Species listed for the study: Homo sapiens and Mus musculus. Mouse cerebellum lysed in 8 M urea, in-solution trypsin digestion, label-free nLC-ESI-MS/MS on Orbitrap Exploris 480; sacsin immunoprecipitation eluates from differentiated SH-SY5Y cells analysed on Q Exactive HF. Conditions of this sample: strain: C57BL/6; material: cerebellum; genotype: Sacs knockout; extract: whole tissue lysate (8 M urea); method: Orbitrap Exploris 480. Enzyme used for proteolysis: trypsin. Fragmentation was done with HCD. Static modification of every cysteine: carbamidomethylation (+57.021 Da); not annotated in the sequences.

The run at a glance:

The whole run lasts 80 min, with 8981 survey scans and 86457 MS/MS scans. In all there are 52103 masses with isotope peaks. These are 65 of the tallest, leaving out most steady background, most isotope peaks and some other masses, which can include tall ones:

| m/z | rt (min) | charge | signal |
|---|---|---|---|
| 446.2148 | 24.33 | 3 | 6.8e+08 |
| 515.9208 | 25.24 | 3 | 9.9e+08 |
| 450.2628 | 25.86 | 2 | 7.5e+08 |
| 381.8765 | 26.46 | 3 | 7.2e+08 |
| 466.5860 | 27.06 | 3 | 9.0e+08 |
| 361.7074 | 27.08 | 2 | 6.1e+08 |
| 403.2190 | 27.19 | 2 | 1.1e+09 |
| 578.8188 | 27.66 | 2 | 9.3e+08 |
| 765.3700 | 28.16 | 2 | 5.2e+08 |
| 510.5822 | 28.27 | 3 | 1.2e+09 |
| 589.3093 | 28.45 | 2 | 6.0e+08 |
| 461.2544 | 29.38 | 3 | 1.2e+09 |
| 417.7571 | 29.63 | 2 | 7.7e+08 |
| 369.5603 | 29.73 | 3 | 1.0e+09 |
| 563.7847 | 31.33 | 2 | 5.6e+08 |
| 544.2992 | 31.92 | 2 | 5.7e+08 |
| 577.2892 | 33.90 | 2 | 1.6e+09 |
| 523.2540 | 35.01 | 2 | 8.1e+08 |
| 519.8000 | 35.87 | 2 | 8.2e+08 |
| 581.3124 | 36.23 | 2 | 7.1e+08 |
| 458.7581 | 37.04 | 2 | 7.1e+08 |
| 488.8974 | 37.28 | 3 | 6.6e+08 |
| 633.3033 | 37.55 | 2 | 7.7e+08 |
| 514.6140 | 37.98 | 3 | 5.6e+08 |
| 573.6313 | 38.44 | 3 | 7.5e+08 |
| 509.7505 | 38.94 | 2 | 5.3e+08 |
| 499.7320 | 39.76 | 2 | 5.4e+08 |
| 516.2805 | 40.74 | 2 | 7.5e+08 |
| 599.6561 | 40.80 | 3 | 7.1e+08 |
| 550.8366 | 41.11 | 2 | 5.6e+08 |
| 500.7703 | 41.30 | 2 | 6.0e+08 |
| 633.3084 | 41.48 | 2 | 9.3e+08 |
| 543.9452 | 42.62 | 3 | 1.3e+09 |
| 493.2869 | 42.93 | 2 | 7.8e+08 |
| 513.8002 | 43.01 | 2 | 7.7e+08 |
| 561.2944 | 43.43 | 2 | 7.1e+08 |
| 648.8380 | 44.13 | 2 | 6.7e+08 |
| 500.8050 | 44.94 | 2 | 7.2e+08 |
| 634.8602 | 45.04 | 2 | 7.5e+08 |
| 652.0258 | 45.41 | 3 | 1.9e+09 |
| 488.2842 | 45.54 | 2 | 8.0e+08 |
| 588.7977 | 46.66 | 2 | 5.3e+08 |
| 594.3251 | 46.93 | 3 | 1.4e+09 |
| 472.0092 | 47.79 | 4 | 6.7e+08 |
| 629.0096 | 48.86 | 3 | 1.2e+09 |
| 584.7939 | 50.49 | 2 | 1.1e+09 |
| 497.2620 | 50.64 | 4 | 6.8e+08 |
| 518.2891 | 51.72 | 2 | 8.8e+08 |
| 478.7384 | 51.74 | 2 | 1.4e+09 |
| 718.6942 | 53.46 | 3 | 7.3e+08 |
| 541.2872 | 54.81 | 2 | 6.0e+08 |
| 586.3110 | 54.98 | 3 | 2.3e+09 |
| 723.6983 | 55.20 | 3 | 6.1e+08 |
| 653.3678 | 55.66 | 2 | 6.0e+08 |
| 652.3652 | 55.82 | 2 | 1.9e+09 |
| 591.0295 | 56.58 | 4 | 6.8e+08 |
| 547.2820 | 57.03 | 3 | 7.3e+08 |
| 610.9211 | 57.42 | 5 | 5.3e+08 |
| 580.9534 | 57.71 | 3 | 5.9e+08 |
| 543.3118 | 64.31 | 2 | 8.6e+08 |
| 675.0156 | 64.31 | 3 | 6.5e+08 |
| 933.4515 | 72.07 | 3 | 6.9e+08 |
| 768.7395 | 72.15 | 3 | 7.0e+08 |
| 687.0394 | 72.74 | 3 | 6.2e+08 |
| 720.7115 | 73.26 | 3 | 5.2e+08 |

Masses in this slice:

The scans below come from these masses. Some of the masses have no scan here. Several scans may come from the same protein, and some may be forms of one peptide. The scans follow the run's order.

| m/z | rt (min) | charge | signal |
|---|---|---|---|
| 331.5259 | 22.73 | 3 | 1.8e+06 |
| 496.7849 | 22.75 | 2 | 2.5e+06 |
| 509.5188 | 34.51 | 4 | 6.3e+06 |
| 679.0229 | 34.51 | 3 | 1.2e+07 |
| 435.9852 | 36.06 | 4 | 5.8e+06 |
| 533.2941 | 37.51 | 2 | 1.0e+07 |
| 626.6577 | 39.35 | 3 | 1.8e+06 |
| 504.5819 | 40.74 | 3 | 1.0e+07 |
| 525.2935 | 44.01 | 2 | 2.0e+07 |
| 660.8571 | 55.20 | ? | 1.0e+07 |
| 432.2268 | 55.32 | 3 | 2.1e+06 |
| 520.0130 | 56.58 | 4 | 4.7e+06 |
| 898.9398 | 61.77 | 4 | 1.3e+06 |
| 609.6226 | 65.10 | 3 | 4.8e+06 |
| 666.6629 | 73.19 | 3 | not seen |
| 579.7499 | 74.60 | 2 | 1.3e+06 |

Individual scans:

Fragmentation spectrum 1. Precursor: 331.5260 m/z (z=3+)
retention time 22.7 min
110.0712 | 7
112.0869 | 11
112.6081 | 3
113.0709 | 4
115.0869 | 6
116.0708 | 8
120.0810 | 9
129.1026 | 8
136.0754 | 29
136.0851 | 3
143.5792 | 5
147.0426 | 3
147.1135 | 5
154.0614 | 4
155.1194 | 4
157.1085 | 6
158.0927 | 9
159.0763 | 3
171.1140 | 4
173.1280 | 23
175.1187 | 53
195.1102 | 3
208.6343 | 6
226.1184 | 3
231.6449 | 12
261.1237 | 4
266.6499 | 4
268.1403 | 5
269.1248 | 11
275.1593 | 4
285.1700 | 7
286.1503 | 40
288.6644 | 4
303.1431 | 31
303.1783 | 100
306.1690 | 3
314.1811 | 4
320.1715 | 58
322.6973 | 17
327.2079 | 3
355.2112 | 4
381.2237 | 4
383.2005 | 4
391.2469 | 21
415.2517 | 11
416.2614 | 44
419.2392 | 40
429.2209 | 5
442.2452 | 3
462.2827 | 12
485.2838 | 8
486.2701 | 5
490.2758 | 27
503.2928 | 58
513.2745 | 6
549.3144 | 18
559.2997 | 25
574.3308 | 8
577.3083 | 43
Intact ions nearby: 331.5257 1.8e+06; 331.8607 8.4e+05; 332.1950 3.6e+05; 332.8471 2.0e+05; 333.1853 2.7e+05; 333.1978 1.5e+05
Marked peaks: 175.1187: y1+ | 303.1783: y2+ | 416.2614: y3+ | 208.6343: y3++ | 503.2928: y4+ | 574.3308: y5+ | 415.2517: y7++ | 320.1715: b2+ | 419.2392: b3+ | 490.2758: b4+ | 577.3083: b5+ | 157.1085: y1-H2O+ | 158.0927: y1-NH3+ | 286.1503: y2-NH3+ | 143.5792: y2-NH3++ | 485.2838: y4-H2O+ | 486.2701: y4-NH3+ | 303.1431: b2-NH3+ | 559.2997: b5-H2O+ | 391.2469: a3+ | 462.2827: a4+ | 549.3144: a5+ | 159.0763: int(AS) | 171.1140: int(VA) | 112.0869: imm(R-NH3) | 136.0754: imm(Y)
Proposed peptide: YRVASLQR - 0.99
Source protein: BTB/POZ domain-containing protein 17 (Btbd17, Q9DB72)

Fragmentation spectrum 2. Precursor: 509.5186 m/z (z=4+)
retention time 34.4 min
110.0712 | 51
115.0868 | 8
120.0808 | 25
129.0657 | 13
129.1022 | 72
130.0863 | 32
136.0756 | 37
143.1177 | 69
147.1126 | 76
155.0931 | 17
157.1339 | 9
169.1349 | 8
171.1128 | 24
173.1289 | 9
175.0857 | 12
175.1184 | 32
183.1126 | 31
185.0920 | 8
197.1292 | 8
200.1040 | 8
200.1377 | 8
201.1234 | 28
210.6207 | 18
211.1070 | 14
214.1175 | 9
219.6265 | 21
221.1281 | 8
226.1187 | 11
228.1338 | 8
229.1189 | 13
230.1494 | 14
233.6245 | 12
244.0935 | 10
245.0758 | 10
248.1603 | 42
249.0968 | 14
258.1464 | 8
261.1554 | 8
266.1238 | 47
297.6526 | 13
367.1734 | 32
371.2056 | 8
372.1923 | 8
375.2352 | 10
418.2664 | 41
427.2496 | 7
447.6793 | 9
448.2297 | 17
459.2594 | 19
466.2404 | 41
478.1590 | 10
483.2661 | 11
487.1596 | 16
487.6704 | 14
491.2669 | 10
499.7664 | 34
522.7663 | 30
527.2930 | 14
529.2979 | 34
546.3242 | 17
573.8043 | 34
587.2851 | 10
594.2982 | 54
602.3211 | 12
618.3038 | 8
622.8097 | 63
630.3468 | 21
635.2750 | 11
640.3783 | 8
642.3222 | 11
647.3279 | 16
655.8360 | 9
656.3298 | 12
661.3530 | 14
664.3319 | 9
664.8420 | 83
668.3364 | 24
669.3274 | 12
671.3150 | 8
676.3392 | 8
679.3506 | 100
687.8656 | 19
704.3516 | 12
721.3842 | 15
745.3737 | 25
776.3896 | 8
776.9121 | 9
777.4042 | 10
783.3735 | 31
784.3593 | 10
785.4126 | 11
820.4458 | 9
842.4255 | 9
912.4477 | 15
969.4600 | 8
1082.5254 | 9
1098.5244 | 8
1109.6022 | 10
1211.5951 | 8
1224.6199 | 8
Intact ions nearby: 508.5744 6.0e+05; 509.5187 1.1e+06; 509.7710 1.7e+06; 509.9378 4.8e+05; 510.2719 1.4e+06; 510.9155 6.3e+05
Marked peaks: 147.1126: y1+ | 248.1603: y2+ | 418.2664: y4+ | 546.3242: y5+ | 661.3530: y6+ | 664.8420: y12++ | 721.3842: y13++ | 785.4126: y14++ | 266.1238: b2+ | 367.1734: b3+ | 466.2404: b4+ | 233.6245: b4++ | 594.2982: b5+ | 297.6526: b5++ | 573.8043: b10++ | 630.3468: b11++ | 687.8656: b12++ | 745.3737: b13++ | 129.1022: y1-H2O+ | 130.0863: y1-NH3+ | 230.1494: y2-H2O+ | 201.1234: y4-NH3++ | 529.2979: y5-NH3+ | 655.8360: y12-H2O++ | 656.3298: y12-NH3++ | 249.0968: b2-NH3+ | 175.0857: b3-H2O++ | 448.2297: b4-H2O+ | 679.3506: b12-NH3++ | 143.1177: int(GL-CO) | 171.1128: int(GL) | 200.1377: int(VQ-CO) | 228.1338: int(VQ) | 229.1189: int(LD) | 244.0935: int(DQ) | 668.3364: int(PREGLD) | 110.0712: imm(H)
Proposed peptide: HQTVQLPREGLDDQGLTK - 0.99
Source protein: Polypyrimidine tract-binding protein 2 (Ptbp2, Q91Z31)

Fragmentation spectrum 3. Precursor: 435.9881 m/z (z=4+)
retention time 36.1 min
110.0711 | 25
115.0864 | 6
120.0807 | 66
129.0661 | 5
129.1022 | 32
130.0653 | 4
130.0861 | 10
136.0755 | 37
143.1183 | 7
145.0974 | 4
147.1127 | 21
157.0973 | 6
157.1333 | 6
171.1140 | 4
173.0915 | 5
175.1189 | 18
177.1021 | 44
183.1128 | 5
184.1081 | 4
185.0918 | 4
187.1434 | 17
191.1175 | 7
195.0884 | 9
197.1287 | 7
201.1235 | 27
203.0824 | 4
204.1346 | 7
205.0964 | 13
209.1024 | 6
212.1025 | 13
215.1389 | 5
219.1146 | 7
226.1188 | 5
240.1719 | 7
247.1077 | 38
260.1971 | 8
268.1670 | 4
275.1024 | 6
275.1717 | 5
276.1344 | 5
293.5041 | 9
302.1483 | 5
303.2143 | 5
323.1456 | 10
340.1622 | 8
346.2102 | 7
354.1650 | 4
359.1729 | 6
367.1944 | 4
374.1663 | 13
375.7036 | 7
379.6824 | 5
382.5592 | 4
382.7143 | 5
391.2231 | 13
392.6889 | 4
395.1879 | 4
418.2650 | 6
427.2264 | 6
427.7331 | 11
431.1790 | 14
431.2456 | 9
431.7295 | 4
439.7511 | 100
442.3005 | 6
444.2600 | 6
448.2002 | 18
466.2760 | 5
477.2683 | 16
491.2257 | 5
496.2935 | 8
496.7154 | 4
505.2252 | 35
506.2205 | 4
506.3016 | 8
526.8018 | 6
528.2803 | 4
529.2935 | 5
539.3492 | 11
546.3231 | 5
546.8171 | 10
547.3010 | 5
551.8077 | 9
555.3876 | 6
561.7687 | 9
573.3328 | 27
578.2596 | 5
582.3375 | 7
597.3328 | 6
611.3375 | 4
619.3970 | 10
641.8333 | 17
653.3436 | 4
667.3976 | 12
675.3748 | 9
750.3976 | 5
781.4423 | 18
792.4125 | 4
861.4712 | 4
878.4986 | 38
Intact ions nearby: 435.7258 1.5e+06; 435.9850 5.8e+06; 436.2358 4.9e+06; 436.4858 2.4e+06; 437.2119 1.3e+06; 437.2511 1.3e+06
Marked peaks: 147.1127: y1+ | 303.2143: y2+ | 667.3976: y5+ | 781.4423: y6+ | 391.2231: y6++ | 878.4986: y7+ | 439.7511: y7++ | 293.5041: y7+++ | 496.2935: y8++ | 546.8171: y9++ | 582.3375: y10++ | 275.1024: b2+ | 374.1663: b3+ | 578.2596: b5+ | 129.1022: y1-H2O+ | 130.0861: y1-NH3+ | 382.7143: y6-NH3++ | 861.4712: y7-NH3+ | 573.3328: y10-H2O++ | 675.3748: y12-H2O++ | 247.1077: a2+ | 431.7295: prec-NH3++++ | 145.0974: int(AT-CO) | 157.0973: int(VG) | 173.0915: int(AT) | 177.1021: int(GF-CO) | 184.1081: int(PN-CO) | 187.1434: int(TL-CO) | 191.1175: int(FA-CO) | 197.1287: int(TL-H2O) | 205.0964: int(GF) | 212.1025: int(PN) | 215.1389: int(TL) | 219.1146: int(FA) | 276.1344: int(GFA) | 340.1622: int(PNQ) | 110.0711: imm(H) | 120.0807: imm(F) | 136.0755: imm(Y)
Proposed peptide: [-17.0265]-QYVGFATLPNQVHRK - 0.90
Source protein: Septin-5 (Septin5, Q9Z2Q6)

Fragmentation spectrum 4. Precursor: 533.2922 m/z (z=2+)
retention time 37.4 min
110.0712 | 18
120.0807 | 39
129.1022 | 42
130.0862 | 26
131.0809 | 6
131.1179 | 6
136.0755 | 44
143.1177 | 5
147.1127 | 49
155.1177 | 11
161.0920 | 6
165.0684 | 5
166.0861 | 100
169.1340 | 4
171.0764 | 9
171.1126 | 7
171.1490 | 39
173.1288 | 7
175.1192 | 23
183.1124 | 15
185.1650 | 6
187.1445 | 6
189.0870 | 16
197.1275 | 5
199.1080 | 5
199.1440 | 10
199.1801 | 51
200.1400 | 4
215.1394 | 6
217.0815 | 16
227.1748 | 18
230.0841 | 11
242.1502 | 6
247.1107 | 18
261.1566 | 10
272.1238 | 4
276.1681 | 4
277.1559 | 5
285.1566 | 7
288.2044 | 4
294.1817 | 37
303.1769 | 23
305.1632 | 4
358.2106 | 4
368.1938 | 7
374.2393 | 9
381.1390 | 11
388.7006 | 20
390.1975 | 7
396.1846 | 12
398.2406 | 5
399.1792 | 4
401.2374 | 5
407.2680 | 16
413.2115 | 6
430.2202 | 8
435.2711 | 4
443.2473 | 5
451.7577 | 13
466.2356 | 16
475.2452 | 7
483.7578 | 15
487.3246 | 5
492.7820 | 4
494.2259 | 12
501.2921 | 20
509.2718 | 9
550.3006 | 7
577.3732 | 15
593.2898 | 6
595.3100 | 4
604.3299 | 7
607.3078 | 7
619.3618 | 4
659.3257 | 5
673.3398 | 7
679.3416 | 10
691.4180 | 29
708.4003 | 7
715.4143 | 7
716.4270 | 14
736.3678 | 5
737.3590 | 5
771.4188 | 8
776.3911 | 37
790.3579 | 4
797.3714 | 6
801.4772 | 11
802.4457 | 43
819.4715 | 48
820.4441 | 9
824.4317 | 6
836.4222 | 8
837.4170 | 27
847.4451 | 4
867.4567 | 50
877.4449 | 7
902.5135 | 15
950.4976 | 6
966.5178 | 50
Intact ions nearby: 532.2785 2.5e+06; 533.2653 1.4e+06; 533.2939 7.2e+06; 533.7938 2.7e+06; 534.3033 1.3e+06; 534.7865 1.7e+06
Marked peaks: 147.1127: y1+ | 294.1817: y2+ | 407.2680: y3+ | 577.3732: y5+ | 691.4180: y6+ | 819.4715: y7+ | 966.5178: y8+ | 483.7578: y8++ | 247.1107: b2+ | 659.3257: b6+ | 129.1022: y1-H2O+ | 130.0862: y1-NH3+ | 277.1559: y2-NH3+ | 802.4457: y7-NH3+ | 902.5135: y8-CH4SO+ | 451.7577: y8-CH4SO++ | 475.2452: y8-NH3++ | 183.1124: b2-CH4SO+ | 501.2921: prec-CH4SO++ | 285.1566: int(NGL) | 398.2406: int(NGLL) | 120.0807: imm(F)
Proposed peptide: VM[+15.9949]QNGLLFK - 0.99
Source protein: Glycerol-3-phosphate dehydrogenase 1-like protein (Gpd1l, Q3ULJ0)

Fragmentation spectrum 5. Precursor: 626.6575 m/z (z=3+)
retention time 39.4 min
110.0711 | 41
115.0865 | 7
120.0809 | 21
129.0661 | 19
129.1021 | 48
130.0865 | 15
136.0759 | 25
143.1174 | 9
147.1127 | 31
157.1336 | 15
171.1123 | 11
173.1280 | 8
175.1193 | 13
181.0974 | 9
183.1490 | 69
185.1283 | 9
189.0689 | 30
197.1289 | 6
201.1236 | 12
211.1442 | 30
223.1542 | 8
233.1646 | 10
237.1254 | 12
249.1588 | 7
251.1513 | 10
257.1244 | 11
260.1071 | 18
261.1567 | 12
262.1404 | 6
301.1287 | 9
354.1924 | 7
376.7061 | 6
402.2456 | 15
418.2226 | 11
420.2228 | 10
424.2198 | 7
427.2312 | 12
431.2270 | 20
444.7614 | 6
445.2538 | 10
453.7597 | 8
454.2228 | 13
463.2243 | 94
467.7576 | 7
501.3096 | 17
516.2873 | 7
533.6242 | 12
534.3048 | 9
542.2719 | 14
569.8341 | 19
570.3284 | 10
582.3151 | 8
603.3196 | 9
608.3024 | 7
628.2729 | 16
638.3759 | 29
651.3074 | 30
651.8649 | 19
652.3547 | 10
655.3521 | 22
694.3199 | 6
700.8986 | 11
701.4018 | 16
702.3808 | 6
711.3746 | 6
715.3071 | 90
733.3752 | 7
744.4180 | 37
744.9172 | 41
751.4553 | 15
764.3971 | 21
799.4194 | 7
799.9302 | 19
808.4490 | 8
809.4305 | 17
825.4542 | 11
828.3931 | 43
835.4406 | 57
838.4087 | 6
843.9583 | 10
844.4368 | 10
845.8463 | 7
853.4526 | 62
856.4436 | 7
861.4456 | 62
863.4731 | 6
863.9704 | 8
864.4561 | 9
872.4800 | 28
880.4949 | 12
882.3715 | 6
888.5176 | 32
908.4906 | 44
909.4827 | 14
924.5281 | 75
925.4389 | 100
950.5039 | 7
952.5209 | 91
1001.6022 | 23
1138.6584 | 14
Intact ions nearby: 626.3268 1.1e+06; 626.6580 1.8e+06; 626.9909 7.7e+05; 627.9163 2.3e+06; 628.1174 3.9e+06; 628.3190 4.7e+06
Marked peaks: 147.1127: y1+ | 261.1567: y2+ | 424.2198: y3+ | 628.2729: y5+ | 715.3071: y6+ | 828.3931: y7+ | 925.4389: y8+ | 463.2243: y8++ | 129.0661: b2+ | 257.1244: b3+ | 542.2719: b5+ | 655.3521: b6+ | 376.7061: b7++ | 853.4526: b8+ | 427.2312: b8++ | 952.5209: b9+ | 129.1021: y1-H2O+ | 130.0865: y1-NH3+ | 651.3074: y6-CH4SO+ | 764.3971: y7-CH4SO+ | 861.4456: y8-CH4SO+ | 431.2270: y8-CH4SO++ | 454.2228: y8-H2O++ | 835.4406: b8-H2O+ | 418.2226: b8-H2O++ | 467.7576: b9-H2O++ | 516.2873: b10-H2O++ | 825.4542: a8+ | 924.5281: a9+ | 136.0759: imm(Y)
Proposed peptide: GAQERLPTVPLSGM[+15.9949]YNK picked at isotope +1 - 0.99
Source protein: Ubiquitin domain-containing protein UBFD1 (Ubfd1, Q78JW9)

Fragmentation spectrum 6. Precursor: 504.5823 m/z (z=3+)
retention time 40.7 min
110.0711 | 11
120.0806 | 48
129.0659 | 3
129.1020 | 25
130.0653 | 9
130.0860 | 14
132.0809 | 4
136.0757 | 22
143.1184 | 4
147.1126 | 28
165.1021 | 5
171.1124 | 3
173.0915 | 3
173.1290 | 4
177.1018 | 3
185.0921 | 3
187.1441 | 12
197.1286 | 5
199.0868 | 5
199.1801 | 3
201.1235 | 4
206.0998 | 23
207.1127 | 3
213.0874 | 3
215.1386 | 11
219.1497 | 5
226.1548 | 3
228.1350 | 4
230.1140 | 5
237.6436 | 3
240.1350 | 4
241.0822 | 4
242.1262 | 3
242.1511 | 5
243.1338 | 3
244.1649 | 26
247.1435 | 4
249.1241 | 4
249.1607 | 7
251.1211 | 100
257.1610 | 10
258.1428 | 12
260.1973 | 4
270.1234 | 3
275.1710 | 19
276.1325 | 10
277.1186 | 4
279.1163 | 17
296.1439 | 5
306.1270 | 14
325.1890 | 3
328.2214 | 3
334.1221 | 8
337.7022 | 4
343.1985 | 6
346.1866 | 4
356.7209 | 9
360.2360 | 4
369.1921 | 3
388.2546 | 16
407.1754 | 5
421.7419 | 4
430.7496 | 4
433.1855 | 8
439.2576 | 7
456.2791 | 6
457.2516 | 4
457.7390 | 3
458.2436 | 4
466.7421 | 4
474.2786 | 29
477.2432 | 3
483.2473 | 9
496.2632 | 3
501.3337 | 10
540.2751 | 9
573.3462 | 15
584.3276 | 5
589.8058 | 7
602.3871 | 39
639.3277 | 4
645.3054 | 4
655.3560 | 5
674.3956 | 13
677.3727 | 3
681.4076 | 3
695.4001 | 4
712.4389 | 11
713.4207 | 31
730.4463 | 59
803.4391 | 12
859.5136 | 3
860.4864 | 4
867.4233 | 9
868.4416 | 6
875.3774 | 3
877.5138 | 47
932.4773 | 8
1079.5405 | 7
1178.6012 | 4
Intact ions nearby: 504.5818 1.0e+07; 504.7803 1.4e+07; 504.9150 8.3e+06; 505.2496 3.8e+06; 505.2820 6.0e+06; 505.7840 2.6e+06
Marked peaks: 147.1126: y1+ | 360.2360: y3+ | 474.2786: y4+ | 237.6436: y4++ | 573.3462: y5+ | 674.3956: y6+ | 337.7022: y6++ | 803.4391: y7+ | 932.4773: y8+ | 466.7421: y8++ | 1079.5405: y9+ | 540.2751: y9++ | 1178.6012: y10+ | 589.8058: y10++ | 334.1221: b2+ | 433.1855: b3+ | 129.1020: y1-H2O+ | 130.0860: y1-NH3+ | 457.2516: y4-NH3+ | 457.7390: y8-H2O++ | 270.1234: b2-CH4SO+ | 369.1921: b3-CH4SO+ | 645.3054: b5-CH4SO+ | 306.1270: a2+ | 483.2473: prec-CH4SO+++ | 120.0806: imm(F) | 458.2436: y8-H2O++ iso1
Proposed peptide: M[+15.9949]WVFEETVNGRK - 0.99
Source protein: Glycerol-3-phosphate dehydrogenase 1-like protein (Gpd1l, Q3ULJ0)
Probable co-eluting peptide: MFQTLIQK/2 at m/z 504.78, with 275.1710: y2+ | 279.1163: b2+ | 388.2546: y3+ | 407.1754: b3+ | 602.3871: y5+ | 730.4463: y6+ | 877.5138: y7+

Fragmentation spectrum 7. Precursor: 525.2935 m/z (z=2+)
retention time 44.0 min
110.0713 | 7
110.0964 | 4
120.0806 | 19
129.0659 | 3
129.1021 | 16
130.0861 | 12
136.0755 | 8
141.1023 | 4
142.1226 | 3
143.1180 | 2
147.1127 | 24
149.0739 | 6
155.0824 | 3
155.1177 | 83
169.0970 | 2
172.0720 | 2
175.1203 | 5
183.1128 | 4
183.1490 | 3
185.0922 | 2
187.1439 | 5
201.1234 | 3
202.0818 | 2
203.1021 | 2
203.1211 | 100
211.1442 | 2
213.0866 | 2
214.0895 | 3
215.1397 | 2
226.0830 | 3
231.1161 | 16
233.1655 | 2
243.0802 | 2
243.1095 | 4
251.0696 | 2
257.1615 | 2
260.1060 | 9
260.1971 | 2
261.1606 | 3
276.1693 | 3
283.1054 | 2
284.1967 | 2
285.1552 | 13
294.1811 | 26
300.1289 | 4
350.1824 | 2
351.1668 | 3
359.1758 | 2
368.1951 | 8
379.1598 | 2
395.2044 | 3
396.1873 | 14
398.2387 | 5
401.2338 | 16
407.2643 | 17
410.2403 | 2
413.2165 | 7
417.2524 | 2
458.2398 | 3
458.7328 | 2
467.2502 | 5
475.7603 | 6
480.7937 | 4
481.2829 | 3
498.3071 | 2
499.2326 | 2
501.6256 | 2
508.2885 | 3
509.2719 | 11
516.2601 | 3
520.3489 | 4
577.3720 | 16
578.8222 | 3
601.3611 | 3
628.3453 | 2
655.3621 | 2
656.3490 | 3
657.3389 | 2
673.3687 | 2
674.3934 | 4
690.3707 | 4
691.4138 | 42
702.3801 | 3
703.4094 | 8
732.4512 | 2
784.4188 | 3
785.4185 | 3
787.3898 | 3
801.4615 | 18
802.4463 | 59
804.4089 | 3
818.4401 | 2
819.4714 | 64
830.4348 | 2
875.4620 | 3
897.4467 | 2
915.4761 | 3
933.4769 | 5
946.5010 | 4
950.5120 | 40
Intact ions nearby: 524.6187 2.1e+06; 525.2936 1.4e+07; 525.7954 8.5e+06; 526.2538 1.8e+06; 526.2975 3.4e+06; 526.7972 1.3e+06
Against scan 4, the neutral mass is about 16.00 Da lighter. The peaks in common include scan 4's y1+, y2+, y3+, y5+, y6+ and y7+. Shifted by that mass, divided by the ion's charge: scan 4's b2+ to 231.1161, y8+ to 950.5120, y8++ to 475.7603.
Marked peaks: 147.1127: y1+ | 294.1811: y2+ | 407.2643: y3+ | 520.3489: y4+ | 577.3720: y5+ | 691.4138: y6+ | 819.4714: y7+ | 410.2403: y7++ | 950.5120: y8+ | 475.7603: y8++ | 231.1161: b2+ | 359.1758: b3+ | 129.1021: y1-H2O+ | 130.0861: y1-NH3+ | 276.1693: y2-H2O+ | 674.3934: y6-NH3+ | 802.4463: y7-NH3+ | 467.2502: y8-NH3++ | 203.1211: a2+ | 172.0720: int(NG) | 233.1655: int(LF-CO) | 243.1095: int(QN) | 260.1060: int(MQ) | 261.1606: int(LF) | 284.1967: int(GLL) | 285.1552: int(NGL) | 300.1289: int(QNG) | 398.2387: int(NGLL) | 413.2165: int(QNGL) | 120.0806: imm(F)
Proposed peptide: VMQNGLLFK - 0.99
Source protein: Glycerol-3-phosphate dehydrogenase 1-like protein (Gpd1l, Q3ULJ0)

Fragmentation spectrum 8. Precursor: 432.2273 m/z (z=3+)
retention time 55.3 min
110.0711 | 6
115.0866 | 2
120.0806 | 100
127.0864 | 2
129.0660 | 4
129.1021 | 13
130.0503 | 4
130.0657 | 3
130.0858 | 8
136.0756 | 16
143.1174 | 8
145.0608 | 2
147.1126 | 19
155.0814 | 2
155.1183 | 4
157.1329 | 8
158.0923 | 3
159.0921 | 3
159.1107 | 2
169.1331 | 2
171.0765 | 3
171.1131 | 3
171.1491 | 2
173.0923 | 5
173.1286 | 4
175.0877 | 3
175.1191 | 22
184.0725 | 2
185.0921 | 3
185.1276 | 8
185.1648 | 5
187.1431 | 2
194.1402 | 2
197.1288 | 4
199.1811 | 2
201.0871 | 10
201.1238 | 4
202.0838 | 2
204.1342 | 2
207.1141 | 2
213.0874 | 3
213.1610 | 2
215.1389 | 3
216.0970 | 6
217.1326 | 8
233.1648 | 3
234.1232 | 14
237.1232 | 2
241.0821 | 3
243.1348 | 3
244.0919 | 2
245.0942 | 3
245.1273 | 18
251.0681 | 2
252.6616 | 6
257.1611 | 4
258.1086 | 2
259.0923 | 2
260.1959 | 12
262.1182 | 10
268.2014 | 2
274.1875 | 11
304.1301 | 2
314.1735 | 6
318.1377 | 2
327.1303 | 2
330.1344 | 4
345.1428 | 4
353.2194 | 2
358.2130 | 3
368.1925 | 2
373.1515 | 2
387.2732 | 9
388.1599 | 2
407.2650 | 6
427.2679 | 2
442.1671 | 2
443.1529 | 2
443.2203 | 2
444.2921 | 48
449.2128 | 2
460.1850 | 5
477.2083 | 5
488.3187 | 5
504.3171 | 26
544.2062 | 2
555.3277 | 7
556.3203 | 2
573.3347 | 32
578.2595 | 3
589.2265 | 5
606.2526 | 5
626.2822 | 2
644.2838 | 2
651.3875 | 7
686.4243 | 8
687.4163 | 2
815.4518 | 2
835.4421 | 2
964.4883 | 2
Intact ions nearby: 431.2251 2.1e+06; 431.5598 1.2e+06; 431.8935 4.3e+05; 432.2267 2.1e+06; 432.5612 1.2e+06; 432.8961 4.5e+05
Marked peaks: 147.1126: y1+ | 260.1959: y2+ | 407.2650: y3+ | 204.1342: y3++ | 504.3171: y4+ | 252.6616: y4++ | 651.3875: y5+ | 185.1276: b2+ | 314.1735: b3+ | 443.2203: b4+ | 644.2838: b6+ | 129.1021: y1-H2O+ | 130.0858: y1-NH3+ | 835.4421: y7-NH3+ | 964.4883: y8-NH3+ | 626.2822: b6-H2O+ | 157.1329: a2+ | 358.2130: int(PFI) | 120.0806: imm(F)
Proposed peptide: IAEESNFPFIK - 0.99
Source protein: Vesicle-fusing ATPase (Nsf, P46460)
Probable co-eluting peptide: NFSGAELEGLVR/3 at m/z 431.23, with 175.1191: y1+ | 262.1182: b2+ | 274.1875: y2+ | 387.2732: y3+ | 444.2921: y4+ | 477.2083: b5+ | 573.3347: y5+ | 606.2526: b6+

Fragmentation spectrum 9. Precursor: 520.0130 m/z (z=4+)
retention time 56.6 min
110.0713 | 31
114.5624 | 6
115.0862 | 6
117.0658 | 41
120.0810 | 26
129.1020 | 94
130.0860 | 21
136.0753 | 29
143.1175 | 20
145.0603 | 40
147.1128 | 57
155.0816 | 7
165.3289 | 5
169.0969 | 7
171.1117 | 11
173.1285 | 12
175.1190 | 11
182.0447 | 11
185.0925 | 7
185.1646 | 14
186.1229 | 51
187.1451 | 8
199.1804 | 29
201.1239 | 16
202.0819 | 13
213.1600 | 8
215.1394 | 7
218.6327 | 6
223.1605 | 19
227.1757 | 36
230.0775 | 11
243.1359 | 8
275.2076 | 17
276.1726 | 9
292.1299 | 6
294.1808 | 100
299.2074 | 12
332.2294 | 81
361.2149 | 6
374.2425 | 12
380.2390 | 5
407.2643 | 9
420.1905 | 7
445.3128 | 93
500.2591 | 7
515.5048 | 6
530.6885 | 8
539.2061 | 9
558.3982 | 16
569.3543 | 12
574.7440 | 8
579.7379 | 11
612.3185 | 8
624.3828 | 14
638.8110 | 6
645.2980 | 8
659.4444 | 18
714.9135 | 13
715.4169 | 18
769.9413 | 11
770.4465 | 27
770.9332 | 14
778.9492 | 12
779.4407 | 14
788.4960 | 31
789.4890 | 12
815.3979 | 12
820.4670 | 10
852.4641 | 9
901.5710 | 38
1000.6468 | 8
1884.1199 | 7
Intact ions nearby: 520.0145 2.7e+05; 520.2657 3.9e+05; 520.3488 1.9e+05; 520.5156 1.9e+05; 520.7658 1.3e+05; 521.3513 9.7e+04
Marked peaks: 147.1128: y1+ | 275.2076: y2+ | 332.2294: y3+ | 445.3128: y4+ | 223.1605: y4++ | 558.3982: y5+ | 659.4444: y6+ | 901.5710: y8+ | 1000.6468: y9+ | 569.3543: y10++ | 714.9135: y12++ | 778.9492: y13++ | 852.4641: y14++ | 145.0603: b2+ | 539.2061: b9++ | 129.1020: y1-H2O+ | 130.0860: y1-NH3+ | 624.3828: y11-H2O++ | 769.9413: y13-H2O++ | 820.4670: y14-CH4SO++ | 530.6885: b9-NH3++ | 579.7379: b10-H2O++ | 117.0658: a2+ | 143.1175: int(IG-CO) | 171.1117: int(IG) | 185.1646: int(VI-CO) | 186.1229: int(GK) | 187.1451: int(TL-CO) | 199.1804: int(LI-CO) | 202.0819: int(SN) | 213.1600: int(VI) | 215.1394: int(TL) | 227.1757: int(LI) | 230.0775: int(ND) | 243.1359: int(IE) | 292.1299: int(QY) | 299.2074: int(IGK) | 420.1905: int(QYQ) | 110.0713: imm(H) | 136.0753: imm(Y) | 715.4169: y12++ iso1
Proposed peptide: GSNDM[+15.9949]QYQHVIETLIGKK - 0.99
Source protein: T-complex protein 1 subunit epsilon (Cct5, P80316)

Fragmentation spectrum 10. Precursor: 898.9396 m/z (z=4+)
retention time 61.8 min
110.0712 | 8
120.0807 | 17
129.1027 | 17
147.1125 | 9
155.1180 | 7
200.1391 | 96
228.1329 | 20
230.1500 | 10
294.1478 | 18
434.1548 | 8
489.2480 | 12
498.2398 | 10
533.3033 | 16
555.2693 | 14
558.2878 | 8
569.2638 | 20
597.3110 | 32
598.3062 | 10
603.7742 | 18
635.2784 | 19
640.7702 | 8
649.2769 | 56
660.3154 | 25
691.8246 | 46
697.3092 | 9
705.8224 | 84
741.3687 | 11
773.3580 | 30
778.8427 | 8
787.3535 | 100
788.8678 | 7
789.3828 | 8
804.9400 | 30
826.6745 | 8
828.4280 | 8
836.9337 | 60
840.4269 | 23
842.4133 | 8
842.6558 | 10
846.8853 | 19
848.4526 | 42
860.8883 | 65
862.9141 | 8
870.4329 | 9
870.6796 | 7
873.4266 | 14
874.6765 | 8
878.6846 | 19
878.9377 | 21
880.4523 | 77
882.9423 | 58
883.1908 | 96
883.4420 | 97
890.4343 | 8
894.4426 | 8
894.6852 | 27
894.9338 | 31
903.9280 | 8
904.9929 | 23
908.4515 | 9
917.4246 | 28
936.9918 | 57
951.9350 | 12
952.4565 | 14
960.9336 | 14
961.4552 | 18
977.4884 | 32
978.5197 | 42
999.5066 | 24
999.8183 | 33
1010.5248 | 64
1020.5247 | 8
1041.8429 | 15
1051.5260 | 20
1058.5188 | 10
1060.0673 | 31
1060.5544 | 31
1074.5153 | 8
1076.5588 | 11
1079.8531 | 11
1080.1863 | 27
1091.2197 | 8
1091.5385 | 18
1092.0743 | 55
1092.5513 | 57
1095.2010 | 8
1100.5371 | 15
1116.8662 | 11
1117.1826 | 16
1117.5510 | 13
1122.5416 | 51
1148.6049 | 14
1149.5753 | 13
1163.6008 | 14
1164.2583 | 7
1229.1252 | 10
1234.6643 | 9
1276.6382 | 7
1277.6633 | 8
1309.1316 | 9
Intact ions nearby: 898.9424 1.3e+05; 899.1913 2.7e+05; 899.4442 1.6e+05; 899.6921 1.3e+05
Marked peaks: 147.1125: y1+ | 294.1478: y2+ | 498.2398: y4+ | 597.3110: y5+ | 908.4515: y8+ | 1234.6643: y11+ | 836.9337: y15++ | 558.2878: y15+++ | 880.4523: y16++ | 936.9918: y17++ | 1010.5248: y18++ | 1148.6049: y20++ | 1079.8531: y27+++ | 1122.5416: y28+++ | 870.4329: y29++++ | 228.1329: b2+ | 741.3687: b6+ | 840.4269: b7+ | 977.4884: b8+ | 489.2480: b8++ | 569.2638: b9++ | 649.2769: b10++ | 705.8224: b11++ | 787.3535: b12++ | 860.8883: b13++ | 917.4246: b14++ | 960.9336: b15++ | 1051.5260: b27+++ | 1100.5371: b28+++ | 129.1027: y1-H2O+ | 230.1500: y2-CH4SO+ | 533.3033: y5-CH4SO+ | 890.4343: y8-H2O+ | 804.9400: y15-CH4SO++ | 828.4280: y15-NH3++ | 848.4526: y16-CH4SO++ | 904.9929: y17-CH4SO++ | 640.7702: b10-NH3++ | 697.3092: b11-NH3++ | 778.8427: b12-NH3++ | 951.9350: b15-H2O++ | 200.1391: a2+ | 882.9423: prec-CH4SO++++ | 894.4426: prec-H2O++++ | 894.6852: prec-NH3++++ | 434.1548: int(CCL) | 110.0712: imm(H) | 120.0807: imm(F) | 870.6796: y29++++ iso1 | 883.1908: prec-CH4SO++++ iso1 | 883.4420: prec-CH4SO++++ iso2 | 894.9338: prec-NH3++++ iso1 | 1080.1863: y27+++ iso1
Proposed peptide: NIQDNRVHCCLYFISPFGHGLRPVDVGFM[+15.9949]K - 0.99
Source protein: Septin-5 (Septin5, Q9Z2Q6)

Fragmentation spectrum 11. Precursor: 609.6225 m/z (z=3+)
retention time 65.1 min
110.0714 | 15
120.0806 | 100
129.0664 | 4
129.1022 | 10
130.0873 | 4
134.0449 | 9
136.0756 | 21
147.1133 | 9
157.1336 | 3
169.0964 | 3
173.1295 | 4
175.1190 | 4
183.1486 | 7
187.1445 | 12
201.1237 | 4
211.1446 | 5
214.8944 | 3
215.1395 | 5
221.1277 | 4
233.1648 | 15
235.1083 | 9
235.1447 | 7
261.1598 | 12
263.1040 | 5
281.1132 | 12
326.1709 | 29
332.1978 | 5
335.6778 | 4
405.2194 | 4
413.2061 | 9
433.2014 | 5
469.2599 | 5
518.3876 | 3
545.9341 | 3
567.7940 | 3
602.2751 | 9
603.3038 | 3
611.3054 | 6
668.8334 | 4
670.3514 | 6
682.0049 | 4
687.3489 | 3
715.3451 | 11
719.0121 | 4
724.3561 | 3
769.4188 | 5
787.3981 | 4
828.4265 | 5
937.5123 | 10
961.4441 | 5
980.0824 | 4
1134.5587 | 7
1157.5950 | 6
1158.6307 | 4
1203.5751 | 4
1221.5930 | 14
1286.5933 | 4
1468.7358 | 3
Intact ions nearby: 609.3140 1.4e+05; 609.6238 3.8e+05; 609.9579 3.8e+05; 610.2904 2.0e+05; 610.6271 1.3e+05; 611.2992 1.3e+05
Marked peaks: 134.0449: y1+ | 281.1132: y2+ | 261.1598: b2+ | 332.1978: b3+ | 1134.5587: b10+ | 1221.5930: b11+ | 611.3054: b11++ | 263.1040: y2-H2O+ | 1157.5950: b11-CH4SO+ | 1203.5751: b11-H2O+ | 233.1648: a2+ | 129.0664: int(GA) | 183.1486: int(PL-CO) | 211.1446: int(PL) | 326.1709: int(PLD) | 413.2061: int(SPLD) | 120.0806: imm(F)
Proposed peptide: FLALM[+15.9949]REEGASPLDFD - 0.90
Source protein: Vesicle-fusing ATPase (Nsf, P46460)

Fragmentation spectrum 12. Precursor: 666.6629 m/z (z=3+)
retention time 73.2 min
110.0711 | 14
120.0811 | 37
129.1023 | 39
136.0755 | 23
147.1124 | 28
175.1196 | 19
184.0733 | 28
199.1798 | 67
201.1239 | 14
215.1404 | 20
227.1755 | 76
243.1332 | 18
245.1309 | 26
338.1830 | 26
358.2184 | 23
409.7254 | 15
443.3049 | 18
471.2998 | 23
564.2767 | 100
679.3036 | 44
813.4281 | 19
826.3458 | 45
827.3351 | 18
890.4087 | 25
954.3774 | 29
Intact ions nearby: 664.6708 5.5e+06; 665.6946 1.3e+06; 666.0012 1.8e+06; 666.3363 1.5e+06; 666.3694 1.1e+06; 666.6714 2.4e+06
Marked peaks: 175.1196: y1+ | 338.1830: y2+ | 564.2767: y4+ | 679.3036: y5+ | 826.3458: y6+ | 227.1755: b2+ | 358.2184: b3+ | 471.2998: b4+ | 199.1798: a2+ | 443.3049: a4+ | 201.1239: int(SL) | 215.1404: int(IE-CO) | 243.1332: int(IE) | 245.1309: int(LM) | 136.0755: imm(Y)
Proposed peptide: LLMLIEMSLQM[+15.9949]DPEYR - 0.98
Source protein: Vesicle-fusing ATPase (Nsf, P46460)

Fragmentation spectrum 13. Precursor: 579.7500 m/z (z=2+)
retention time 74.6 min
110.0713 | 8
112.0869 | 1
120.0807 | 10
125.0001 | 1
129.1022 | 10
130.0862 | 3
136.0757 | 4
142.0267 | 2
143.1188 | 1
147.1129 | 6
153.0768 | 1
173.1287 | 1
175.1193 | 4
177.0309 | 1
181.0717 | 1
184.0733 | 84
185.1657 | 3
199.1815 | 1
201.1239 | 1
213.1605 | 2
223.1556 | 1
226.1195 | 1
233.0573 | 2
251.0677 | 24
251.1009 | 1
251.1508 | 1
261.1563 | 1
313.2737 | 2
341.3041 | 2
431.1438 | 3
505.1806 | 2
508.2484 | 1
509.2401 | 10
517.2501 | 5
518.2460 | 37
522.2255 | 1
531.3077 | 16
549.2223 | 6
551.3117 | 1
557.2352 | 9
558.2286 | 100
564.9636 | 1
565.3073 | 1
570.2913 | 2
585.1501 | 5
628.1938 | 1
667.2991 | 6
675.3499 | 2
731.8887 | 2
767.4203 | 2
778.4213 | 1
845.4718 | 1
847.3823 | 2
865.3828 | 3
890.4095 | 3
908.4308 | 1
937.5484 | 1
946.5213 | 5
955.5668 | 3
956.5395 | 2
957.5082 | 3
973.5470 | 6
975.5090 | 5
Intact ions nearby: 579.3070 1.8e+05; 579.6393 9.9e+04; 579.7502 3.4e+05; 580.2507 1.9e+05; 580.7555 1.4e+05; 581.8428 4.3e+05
Marked peaks: none
Proposed peptide: no peptide assigned

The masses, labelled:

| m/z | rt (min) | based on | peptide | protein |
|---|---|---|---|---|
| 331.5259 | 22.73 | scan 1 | YRVASLQR | Btbd17 |
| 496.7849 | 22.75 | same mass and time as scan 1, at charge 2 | YRVASLQR | Btbd17 |
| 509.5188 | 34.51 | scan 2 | HQTVQLPREGLDDQGLTK | Ptbp2 |
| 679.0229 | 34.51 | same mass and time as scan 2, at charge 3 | HQTVQLPREGLDDQGLTK | Ptbp2 |
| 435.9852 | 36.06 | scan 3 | [-17.0265]-QYVGFATLPNQVHRK | Septin5 |
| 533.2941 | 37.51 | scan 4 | VM[+15.9949]QNGLLFK | Gpd1l |
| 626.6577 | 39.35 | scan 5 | GAQERLPTVPLSGM[+15.9949]YNK picked at isotope +1 | Ubfd1 |
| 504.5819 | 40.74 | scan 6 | M[+15.9949]WVFEETVNGRK | Gpd1l |
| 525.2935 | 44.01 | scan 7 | VMQNGLLFK | Gpd1l |
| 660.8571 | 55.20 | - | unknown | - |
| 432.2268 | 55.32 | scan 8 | IAEESNFPFIK | Nsf |
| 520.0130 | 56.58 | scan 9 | GSNDM[+15.9949]QYQHVIETLIGKK | Cct5 |
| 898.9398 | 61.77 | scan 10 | NIQDNRVHCCLYFISPFGHGLRPVDVGFM[+15.9949]K | Septin5 |
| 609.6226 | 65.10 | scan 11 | FLALM[+15.9949]REEGASPLDFD | Nsf |
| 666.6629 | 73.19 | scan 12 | LLMLIEMSLQM[+15.9949]DPEYR | Nsf |
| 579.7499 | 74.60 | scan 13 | unknown | - |

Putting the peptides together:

- Scans 3 and 10: 2 peptides of Septin-5 (Septin5, Q9Z2Q6). These scans cover residues 23-37 and 147-176 of its 369 residues.
- Scans 4, 6 and 7: 2 peptides of Glycerol-3-phosphate dehydrogenase 1-like protein (Gpd1l, Q3ULJ0). These scans cover residues 40-51 and 172-180 of its 351 residues.
- Scans 8, 11 and 12: 3 peptides of Vesicle-fusing ATPase (Nsf, P46460). These scans cover residues 556-566, 710-725 and 729-744 of its 744 residues.